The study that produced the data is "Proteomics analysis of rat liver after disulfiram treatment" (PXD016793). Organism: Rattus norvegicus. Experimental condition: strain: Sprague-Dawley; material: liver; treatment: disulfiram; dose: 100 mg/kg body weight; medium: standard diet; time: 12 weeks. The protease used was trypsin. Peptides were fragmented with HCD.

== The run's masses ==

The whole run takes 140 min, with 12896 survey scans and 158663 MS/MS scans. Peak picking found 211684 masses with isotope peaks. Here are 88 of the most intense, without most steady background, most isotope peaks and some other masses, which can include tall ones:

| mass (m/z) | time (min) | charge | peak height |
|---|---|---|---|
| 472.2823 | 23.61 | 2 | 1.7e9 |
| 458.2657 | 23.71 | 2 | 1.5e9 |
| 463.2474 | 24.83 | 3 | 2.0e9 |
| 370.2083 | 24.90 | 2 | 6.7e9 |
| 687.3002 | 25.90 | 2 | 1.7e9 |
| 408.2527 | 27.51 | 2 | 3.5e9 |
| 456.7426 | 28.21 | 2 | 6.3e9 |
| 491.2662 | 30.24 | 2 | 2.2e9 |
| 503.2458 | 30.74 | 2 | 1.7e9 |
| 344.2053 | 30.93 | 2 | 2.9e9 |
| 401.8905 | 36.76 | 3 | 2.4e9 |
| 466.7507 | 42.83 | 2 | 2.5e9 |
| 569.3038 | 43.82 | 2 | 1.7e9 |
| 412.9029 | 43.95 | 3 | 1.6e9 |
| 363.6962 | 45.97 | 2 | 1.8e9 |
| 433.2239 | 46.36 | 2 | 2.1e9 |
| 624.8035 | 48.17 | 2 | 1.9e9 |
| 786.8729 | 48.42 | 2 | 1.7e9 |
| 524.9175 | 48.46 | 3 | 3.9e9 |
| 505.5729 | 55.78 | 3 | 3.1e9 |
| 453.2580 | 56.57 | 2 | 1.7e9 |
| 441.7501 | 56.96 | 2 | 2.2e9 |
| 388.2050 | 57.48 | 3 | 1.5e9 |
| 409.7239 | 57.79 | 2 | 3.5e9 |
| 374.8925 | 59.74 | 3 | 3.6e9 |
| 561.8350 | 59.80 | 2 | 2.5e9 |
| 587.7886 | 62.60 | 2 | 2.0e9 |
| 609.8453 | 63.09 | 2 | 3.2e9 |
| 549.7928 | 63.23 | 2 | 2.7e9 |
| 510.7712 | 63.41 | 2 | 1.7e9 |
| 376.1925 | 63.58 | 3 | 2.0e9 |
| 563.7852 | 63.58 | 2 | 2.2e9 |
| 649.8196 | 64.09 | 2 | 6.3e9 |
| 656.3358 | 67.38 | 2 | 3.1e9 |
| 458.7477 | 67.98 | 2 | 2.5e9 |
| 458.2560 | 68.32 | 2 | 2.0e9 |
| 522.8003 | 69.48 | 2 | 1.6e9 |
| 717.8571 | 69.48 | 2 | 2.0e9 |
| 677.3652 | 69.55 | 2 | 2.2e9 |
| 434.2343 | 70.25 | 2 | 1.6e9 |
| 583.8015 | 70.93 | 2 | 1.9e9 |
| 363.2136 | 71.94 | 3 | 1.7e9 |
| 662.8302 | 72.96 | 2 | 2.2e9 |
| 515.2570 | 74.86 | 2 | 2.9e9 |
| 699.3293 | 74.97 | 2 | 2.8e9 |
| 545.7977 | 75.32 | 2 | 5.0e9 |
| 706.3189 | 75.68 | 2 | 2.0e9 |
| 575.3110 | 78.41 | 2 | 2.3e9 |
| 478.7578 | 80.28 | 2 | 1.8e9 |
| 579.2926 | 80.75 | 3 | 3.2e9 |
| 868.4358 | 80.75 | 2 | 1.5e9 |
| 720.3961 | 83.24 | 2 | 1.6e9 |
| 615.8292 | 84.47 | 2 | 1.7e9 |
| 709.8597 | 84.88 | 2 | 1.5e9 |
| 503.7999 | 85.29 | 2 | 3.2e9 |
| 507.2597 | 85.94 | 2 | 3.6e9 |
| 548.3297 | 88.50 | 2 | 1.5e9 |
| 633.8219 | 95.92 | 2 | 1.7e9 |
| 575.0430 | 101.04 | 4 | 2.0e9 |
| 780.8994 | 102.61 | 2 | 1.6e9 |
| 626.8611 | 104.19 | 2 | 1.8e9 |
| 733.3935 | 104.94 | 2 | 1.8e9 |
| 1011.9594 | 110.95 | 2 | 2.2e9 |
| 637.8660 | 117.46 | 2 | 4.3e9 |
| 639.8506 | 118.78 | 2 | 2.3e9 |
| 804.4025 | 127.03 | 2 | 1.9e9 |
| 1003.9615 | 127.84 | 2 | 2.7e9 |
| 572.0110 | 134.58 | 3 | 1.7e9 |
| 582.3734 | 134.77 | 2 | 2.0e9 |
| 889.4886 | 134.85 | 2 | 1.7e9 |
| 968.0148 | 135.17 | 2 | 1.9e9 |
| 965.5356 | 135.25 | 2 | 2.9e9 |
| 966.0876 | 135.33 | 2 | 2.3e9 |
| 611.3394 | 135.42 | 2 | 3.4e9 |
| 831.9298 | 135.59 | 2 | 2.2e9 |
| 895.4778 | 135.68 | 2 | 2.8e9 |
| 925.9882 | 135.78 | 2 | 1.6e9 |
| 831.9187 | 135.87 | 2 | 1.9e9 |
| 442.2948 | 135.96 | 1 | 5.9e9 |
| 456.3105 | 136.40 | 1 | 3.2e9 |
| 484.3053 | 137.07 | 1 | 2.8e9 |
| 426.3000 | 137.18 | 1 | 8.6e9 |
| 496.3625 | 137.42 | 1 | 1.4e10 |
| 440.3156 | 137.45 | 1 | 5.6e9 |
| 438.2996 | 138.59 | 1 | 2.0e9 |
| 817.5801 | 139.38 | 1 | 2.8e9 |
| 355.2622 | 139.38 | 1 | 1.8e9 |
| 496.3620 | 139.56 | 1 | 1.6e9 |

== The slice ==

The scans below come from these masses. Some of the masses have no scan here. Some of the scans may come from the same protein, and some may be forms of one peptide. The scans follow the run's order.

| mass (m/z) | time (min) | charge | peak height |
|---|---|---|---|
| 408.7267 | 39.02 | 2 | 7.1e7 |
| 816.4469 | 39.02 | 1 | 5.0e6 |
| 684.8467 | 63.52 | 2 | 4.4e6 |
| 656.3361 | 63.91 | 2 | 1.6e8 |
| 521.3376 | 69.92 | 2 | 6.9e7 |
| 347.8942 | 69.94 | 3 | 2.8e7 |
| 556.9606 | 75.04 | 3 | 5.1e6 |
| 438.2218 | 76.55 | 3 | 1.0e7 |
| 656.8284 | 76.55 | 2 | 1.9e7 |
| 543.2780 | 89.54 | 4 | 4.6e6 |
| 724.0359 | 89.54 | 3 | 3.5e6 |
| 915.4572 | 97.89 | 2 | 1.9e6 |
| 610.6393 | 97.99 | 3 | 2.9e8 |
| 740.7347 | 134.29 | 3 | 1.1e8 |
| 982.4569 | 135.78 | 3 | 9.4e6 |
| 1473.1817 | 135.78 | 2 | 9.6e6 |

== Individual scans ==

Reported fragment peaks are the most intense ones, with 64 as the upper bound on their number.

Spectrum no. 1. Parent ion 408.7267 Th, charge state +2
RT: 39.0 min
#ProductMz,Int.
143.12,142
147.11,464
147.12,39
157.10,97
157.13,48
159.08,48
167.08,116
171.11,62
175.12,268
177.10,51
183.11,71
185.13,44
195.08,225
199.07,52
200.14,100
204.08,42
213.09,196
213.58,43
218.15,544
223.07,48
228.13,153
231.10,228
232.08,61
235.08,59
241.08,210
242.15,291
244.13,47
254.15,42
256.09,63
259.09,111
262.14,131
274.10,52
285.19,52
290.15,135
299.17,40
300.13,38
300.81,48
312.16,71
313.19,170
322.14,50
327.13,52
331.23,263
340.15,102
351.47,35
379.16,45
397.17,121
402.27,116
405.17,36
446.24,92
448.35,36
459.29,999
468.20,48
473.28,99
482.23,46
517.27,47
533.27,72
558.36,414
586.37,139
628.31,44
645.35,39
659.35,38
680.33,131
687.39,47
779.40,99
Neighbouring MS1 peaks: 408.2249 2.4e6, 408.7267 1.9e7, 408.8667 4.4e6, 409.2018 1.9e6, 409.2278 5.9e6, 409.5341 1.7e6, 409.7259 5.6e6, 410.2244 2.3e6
Fragment annotation: 147.11: y1+, 218.15: y2+, 331.23: y3+, 402.27: y4+, 459.29: y5+, 558.36: y6+, 259.09: b2+, 200.14: y2-H2O+, 241.08: b2-H2O+, 340.15: b3-H2O+, 397.17: b4-H2O+, 468.20: b5-H2O+, 231.10: a2+, 157.10: int. VG, 157.13: int. AL-CO, 185.13: int. AL, 228.13: int. VGA, 242.15: int. GAL, 313.19: int. GALA
Match: EEVGALAK (99%)
From: Phenylalanine-4-hydroxylase (Pah, P04176)

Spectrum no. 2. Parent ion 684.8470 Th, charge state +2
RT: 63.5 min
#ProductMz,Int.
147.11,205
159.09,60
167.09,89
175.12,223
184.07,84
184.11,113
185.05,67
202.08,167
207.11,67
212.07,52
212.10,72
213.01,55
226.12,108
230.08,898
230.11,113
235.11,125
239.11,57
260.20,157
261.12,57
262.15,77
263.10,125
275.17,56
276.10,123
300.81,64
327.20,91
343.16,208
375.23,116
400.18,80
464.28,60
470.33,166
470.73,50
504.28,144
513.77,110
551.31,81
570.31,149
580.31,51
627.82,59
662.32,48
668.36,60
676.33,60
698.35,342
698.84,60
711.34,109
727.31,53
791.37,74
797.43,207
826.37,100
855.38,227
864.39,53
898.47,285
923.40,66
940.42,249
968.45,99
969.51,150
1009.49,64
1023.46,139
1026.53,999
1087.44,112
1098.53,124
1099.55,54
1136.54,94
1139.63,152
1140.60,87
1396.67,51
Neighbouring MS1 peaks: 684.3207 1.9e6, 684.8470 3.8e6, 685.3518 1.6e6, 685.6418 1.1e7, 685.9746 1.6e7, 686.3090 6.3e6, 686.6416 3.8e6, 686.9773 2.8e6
Fragment annotation: 175.12: y1+, 262.15: y2+, 375.23: y3+, 504.28: y4+, 698.35: y5+, 797.43: y6+, 898.47: y7+, 969.51: y8+, 1026.53: y9+, 513.77: y9++, 1139.63: y10+, 570.31: y10++, 627.82: y11++, 230.08: b2+, 343.16: b3+, 400.18: b4+, 1009.49: y9-NH3+, 212.07: b2-H2O+, 202.08: a2+, 676.33: precursor-NH3++, 212.10: int. GAT-H2O, 230.11: int. GAT
Match: NDIGATVH[Carbamidomethyl]ELSR (75%)
From: Phenylalanine-4-hydroxylase (Pah, P04176), if the peptide is right

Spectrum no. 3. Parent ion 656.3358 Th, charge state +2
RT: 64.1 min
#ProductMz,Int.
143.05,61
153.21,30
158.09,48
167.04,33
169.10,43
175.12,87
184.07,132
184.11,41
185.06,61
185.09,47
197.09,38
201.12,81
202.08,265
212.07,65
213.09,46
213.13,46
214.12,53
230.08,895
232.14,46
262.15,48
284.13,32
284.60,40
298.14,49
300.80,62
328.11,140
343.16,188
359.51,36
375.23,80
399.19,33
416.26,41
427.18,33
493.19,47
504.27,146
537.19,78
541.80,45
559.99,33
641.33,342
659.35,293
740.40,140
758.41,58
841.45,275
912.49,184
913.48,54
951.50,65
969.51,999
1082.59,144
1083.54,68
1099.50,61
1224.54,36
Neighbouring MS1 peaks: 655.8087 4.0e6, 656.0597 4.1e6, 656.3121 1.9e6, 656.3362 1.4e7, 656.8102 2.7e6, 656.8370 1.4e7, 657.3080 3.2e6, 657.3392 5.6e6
Fragment annotation: 175.12: y1+, 262.15: y2+, 375.23: y3+, 504.27: y4+, 641.33: y5+, 740.40: y6+, 841.45: y7+, 912.49: y8+, 969.51: y9+, 1082.59: y10+, 541.80: y10++, 230.08: b2+, 343.16: b3+, 158.09: y1-NH3+, 951.50: y9-H2O+, 212.07: b2-H2O+, 202.08: a2+, 201.12: int. TV
Match: NDIGATVHELSR (99%)
From: Phenylalanine-4-hydroxylase (Pah, P04176)

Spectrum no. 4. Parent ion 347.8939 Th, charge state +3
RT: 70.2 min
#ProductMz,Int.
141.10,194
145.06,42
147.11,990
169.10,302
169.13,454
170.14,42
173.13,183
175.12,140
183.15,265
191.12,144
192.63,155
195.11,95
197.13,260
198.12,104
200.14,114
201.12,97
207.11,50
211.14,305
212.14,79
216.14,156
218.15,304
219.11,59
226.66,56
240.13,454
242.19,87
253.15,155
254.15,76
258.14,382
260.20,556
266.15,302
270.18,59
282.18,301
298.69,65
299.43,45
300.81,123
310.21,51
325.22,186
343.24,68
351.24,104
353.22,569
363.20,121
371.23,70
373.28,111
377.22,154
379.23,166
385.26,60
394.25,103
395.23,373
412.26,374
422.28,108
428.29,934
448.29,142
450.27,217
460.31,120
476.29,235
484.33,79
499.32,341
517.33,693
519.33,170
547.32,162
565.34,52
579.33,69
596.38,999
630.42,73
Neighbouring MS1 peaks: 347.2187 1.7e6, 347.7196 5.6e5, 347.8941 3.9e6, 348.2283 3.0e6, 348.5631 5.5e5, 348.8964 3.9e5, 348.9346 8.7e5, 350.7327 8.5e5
Fragment annotation: 147.11: y1+, 260.20: y2+, 373.28: y3+, 460.31: y4+, 517.33: y5+, 630.42: y6+, 216.14: b2+, 412.26: b4+, 448.29: b9++, 242.19: y2-H2O+, 499.32: y5-H2O+, 198.12: b2-H2O+, 394.25: b4-H2O+, 395.23: b4-NH3+, 565.34: b6-NH3+, 240.13: int. LGS-H2O, 258.14: int. LGS, 270.18: int. VLG, 310.21: int. PVL, 325.22: int. KPV, 371.23: int. LGSI
Match: SKPVLGSIIK (99%)
From: a variant or close relative of Phenylalanine-4-hydroxylase (Pah, P04176)

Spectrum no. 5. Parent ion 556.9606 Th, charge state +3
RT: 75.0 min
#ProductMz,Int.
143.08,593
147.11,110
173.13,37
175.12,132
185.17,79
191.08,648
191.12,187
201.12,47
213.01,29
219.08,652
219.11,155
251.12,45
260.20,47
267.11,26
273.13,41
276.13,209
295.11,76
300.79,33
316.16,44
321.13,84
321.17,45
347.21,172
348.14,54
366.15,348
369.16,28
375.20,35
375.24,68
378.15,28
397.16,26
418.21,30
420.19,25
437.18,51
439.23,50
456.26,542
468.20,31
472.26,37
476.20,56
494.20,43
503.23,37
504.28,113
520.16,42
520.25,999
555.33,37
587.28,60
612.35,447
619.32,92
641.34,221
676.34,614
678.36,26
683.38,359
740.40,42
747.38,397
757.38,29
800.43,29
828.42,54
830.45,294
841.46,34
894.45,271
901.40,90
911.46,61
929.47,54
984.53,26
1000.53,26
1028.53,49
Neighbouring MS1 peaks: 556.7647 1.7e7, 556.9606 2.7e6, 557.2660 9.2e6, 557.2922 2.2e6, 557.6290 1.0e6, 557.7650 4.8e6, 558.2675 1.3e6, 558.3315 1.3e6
Relative to scan 3, the neutral mass is about 357.20 Da heavier. Recurring here: that scan's y1+, y3+, y4+, y5+, y6+ and y7+. Shifted by that mass: scan 3's b2+ to 587.28 (b5+ here).
Fragment annotation: 175.12: y1+, 375.24: y3+, 504.28: y4+, 641.34: y5+, 321.17: y5++, 740.40: y6+, 841.46: y7+, 201.12: b2+, 472.26: b4+, 587.28: b5+, 757.38: b7+, 828.42: b8+, 929.47: b9+, 1028.53: b10+, 911.46: b9-H2O+, 173.13: a2+, 1000.53: a10+
Match: SLRN[Deamidated]DIGATVHELSR (90%)
From: Phenylalanine-4-hydroxylase (Pah, P04176)

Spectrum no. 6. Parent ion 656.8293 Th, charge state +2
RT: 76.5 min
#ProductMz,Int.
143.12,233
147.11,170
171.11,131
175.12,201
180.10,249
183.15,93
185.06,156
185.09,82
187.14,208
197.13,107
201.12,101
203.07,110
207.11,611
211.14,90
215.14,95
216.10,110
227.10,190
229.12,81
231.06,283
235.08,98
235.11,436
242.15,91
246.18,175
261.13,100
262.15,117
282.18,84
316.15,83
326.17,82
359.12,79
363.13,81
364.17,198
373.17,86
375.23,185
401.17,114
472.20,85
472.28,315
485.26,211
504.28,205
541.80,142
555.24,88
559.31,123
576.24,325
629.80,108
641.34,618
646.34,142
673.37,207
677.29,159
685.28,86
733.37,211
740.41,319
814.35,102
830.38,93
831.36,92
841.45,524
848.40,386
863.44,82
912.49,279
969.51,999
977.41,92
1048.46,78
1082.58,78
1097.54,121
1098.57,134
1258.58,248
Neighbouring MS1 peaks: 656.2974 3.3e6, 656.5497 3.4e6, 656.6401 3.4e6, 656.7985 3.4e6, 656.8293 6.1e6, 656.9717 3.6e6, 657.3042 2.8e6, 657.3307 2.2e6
Compared with scan 3, the neutral mass is about 0.99 Da heavier. The peaks in common include scan 3's y3+, y4+, y5+, y6+, y7+, y8+, y9+ and y10++. Moved by the same mass: scan 3's b2+ to 231.06.
Fragment annotation: 175.12: y1+, 262.15: y2+, 375.23: y3+, 504.28: y4+, 641.34: y5+, 740.41: y6+, 841.45: y7+, 912.49: y8+, 969.51: y9+, 485.26: y9++, 541.80: y10++, 231.06: b2+, 401.17: b4+, 472.20: b5+, 555.24: b6-H2O+, 203.07: a2+, 316.15: a3+, 373.17: a4+, 242.15: int. IGA
Match: N[Deamidated]DIGATVHELSR (98%)
From: Phenylalanine-4-hydroxylase (Pah, P04176)

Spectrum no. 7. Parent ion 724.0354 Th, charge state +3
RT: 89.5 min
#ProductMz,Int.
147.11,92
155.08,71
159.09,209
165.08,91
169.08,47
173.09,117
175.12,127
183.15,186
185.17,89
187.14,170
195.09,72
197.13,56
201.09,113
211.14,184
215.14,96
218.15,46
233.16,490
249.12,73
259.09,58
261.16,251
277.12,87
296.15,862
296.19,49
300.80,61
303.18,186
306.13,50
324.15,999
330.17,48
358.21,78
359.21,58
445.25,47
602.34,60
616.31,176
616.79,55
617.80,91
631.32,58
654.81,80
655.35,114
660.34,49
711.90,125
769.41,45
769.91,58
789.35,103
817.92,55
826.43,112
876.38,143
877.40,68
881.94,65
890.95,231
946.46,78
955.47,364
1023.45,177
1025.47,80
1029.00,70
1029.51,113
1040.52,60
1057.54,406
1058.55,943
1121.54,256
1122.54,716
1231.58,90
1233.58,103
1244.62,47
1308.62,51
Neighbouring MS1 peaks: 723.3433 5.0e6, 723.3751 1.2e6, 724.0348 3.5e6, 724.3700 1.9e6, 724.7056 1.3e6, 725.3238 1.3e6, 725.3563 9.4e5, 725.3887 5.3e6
Fragment annotation: 175.12: y1+, 359.21: y3+, 602.34: y5+, 655.35: y11++, 711.90: y12++, 769.41: y13++, 826.43: y14++, 890.95: y15++, 955.47: y16++, 1029.00: y17++, 261.16: b2+, 817.92: y14-NH3++, 881.94: y15-H2O++, 1308.62: b11-H2O+, 654.81: b11-H2O++, 946.46: b16-NH3++, 233.16: a2+, 330.17: int. IES, 769.91: y13++ iso1, 1029.51: y17++ iso1
Match: LFEENDINLTHIESRPSR (99%)
From: Phenylalanine-4-hydroxylase (Pah, P04176)

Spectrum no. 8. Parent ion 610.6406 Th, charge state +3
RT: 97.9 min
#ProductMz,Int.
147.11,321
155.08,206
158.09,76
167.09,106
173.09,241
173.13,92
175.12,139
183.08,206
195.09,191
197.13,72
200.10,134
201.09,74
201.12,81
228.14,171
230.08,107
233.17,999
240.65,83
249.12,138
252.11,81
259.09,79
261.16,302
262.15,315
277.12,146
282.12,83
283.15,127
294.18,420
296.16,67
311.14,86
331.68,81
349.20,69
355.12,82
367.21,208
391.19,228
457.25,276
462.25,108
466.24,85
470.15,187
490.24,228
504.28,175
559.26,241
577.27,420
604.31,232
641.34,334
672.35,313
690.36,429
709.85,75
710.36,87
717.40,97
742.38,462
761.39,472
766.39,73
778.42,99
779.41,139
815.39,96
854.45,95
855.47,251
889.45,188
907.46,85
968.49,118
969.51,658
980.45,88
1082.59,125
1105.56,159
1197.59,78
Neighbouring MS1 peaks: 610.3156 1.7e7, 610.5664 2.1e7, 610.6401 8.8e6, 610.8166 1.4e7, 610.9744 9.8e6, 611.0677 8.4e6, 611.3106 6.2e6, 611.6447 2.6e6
Relative to scan 7, the neutral mass is about 340.18 Da lighter. The peaks in common include scan 7's b2+ and y1+. Moved by the same mass: that scan's y5+ to 262.15 (y2+ here).
Fragment annotation: 175.12: y1+, 262.15: y2+, 391.19: y3+, 504.28: y4+, 641.34: y5+, 742.38: y6+, 855.47: y7+, 969.51: y8+, 1082.59: y9+, 261.16: b2+, 158.09: y1-NH3+, 233.17: a2+, 466.24: int. NLTH
Match: LFEENDINLTHIESR (99%)
From: Phenylalanine-4-hydroxylase (Pah, P04176)

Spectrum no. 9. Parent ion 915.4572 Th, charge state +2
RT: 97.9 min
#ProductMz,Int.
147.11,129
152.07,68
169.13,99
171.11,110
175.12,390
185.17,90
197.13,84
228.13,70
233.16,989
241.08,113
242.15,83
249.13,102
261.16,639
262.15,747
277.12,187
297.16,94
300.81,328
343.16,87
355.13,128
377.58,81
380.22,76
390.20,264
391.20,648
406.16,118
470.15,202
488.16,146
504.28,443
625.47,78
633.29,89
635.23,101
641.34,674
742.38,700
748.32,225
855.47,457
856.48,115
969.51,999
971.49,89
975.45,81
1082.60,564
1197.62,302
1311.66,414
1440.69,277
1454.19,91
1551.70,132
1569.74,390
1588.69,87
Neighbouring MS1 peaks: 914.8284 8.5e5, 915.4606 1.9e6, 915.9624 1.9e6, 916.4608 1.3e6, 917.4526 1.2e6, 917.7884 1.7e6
The same neutral mass as scan 8, at another charge and at about the same time. Recurring here: scan 8's y2+, y3+, y4+, y5+, y6+, y7+, y8+ and y9+.
Fragment annotation: 175.12: y1+, 262.15: y2+, 391.20: y3+, 504.28: y4+, 641.34: y5+, 742.38: y6+, 855.47: y7+, 969.51: y8+, 1082.60: y9+, 1197.62: y10+, 1311.66: y11+, 1440.69: y12+, 1569.74: y13+, 261.16: b2+, 390.20: b3+, 633.29: b5+, 748.32: b6+, 975.45: b8+, 233.16: a2+, 228.13: int. IN, 277.12: int. FE, 343.16: int. NDI, 406.16: int. FEE
Match: LFEENDINLTHIESR (99%)
From: Phenylalanine-4-hydroxylase (Pah, P04176)

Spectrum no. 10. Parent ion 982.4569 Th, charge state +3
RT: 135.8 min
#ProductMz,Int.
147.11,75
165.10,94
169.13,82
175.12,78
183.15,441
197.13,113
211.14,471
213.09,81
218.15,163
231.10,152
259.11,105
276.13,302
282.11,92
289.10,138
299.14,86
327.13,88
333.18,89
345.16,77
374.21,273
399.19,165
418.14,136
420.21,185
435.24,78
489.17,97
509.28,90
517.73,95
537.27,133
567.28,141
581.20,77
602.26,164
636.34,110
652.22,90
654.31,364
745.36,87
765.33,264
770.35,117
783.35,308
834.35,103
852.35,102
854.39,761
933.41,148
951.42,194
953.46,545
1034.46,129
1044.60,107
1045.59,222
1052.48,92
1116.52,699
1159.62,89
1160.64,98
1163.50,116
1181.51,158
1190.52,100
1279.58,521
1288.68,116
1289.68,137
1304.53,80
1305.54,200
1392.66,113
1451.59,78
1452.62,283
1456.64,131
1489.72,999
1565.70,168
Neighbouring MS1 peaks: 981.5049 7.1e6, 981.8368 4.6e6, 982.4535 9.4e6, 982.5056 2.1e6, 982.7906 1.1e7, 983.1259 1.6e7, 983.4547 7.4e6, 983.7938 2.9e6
Fragment annotation: 147.11: y1+, 218.15: y2+, 333.18: y3+, 420.21: y4+, 567.28: y5+, 654.31: y6+, 783.35: y7+, 854.39: y8+, 953.46: y9+, 1116.52: y10+, 1279.58: y11+, 1392.66: y12+, 1489.72: y13+, 745.36: y13++, 345.16: b3+, 602.26: b5+, 765.33: b6+, 852.35: b7+, 951.42: b8+, 1052.48: b9+, 1181.51: b10+, 1456.64: b12+, 834.35: b7-H2O+, 933.41: b8-H2O+, 1034.46: b9-H2O+, 1163.50: b10-H2O+, 183.15: int. PL-CO, 211.14: int. PL, 213.09: int. TE-H2O, 231.10: int. TE, 276.13: int. FQ, 289.10: int. C[Carbamidomethyl]Q, 299.14: int. YY-CO, 327.13: int. YY, 374.21: int. PLY, 418.14: int. C[Carbamidomethyl]QE, 537.27: int. PLYY, 636.34: int. PLYYV
Match: IAC[Carbamidomethyl]QEYSVTEFQPLYYVAESFSDAK (99%)
From: a variant or close relative of Phenylalanine-4-hydroxylase (Pah, P04176)

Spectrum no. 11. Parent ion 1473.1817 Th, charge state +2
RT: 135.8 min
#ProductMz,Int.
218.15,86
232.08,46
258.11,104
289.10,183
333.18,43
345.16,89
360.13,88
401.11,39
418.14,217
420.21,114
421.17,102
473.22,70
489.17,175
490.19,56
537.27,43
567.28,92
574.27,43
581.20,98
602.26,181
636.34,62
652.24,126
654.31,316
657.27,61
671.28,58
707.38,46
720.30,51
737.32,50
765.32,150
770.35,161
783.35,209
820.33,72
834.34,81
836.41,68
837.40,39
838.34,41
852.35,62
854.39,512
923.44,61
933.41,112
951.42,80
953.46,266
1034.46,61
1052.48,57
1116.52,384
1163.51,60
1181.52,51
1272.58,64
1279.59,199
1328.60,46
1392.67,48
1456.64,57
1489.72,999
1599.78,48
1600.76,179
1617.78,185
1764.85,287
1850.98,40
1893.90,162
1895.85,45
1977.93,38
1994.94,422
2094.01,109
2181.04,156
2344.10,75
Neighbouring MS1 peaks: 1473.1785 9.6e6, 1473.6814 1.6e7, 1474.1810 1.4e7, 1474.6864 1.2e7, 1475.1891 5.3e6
Same neutral mass as scan 10, at another charge and at about the same time. Shared peaks include that scan's y6+, y7+, y8+, y9+, y10+, y11+, y12+ and y13+.
Fragment annotation: 218.15: y2+, 333.18: y3+, 420.21: y4+, 567.28: y5+, 654.31: y6+, 783.35: y7+, 854.39: y8+, 953.46: y9+, 1116.52: y10+, 1279.59: y11+, 1392.67: y12+, 1489.72: y13+, 1617.78: y14+, 1764.85: y15+, 1893.90: y16+, 1994.94: y17+, 2094.01: y18+, 2181.04: y19+, 2344.10: y20+, 345.16: b3+, 473.22: b4+, 602.26: b5+, 765.32: b6+, 852.35: b7+, 951.42: b8+, 1181.52: b10+, 1456.64: b12+, 1599.78: y14-H2O+, 1600.76: y14-NH3+, 834.34: b7-H2O+, 933.41: b8-H2O+, 1034.46: b9-H2O+, 1163.51: b10-H2O+, 574.27: a5+, 737.32: a6+, 232.08: int. AC[Carbamidomethyl], 258.11: int. QE, 289.10: int. C[Carbamidomethyl]Q, 360.13: int. AC[Carbamidomethyl]Q, 418.14: int. C[Carbamidomethyl]QE, 421.17: int. QEY, 489.17: int. AC[Carbamidomethyl]QE, 537.27: int. PLYY, 581.20: int. C[Carbamidomethyl]QEY, 636.34: int. PLYYV, 707.38: int. PLYYVA
Match: IAC[Carbamidomethyl]QEYSVTEFQPLYYVAESFSDAK (99%)
From: a variant or close relative of Phenylalanine-4-hydroxylase (Pah, P04176)

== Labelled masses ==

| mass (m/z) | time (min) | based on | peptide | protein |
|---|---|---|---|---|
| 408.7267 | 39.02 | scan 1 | EEVGALAK | Pah |
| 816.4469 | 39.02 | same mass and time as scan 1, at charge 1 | EEVGALAK | Pah |
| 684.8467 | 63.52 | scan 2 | NDIGATVH[Carbamidomethyl]ELSR (uncertain) | Pah, if the peptide is right |
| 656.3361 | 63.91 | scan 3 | NDIGATVHELSR | Pah |
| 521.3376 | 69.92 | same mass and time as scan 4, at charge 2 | SKPVLGSIIK | a variant or close relative of Pah |
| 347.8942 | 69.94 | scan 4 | SKPVLGSIIK | a variant or close relative of Pah |
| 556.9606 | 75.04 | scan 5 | SLRN[Deamidated]DIGATVHELSR | Pah |
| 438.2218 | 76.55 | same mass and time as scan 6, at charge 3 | N[Deamidated]DIGATVHELSR | Pah |
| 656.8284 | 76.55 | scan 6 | N[Deamidated]DIGATVHELSR | Pah |
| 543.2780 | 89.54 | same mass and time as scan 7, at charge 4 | LFEENDINLTHIESRPSR | Pah |
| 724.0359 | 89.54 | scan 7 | LFEENDINLTHIESRPSR | Pah |
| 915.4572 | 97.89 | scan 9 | LFEENDINLTHIESR | Pah |
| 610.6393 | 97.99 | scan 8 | LFEENDINLTHIESR | Pah |
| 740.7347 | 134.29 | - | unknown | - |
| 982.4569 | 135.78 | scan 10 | IAC[Carbamidomethyl]QEYSVTEFQPLYYVAESFSDAK | a variant or close relative of Pah |
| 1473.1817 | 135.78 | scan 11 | IAC[Carbamidomethyl]QEYSVTEFQPLYYVAESFSDAK | a variant or close relative of Pah |

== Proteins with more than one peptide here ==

- Scans 1, 3, 4, 5, 6, 7, 8, 9, 10 and 11: 7 peptides of Phenylalanine-4-hydroxylase (Pah, P04176) or of its close relatives. Scan 2 may belong here too.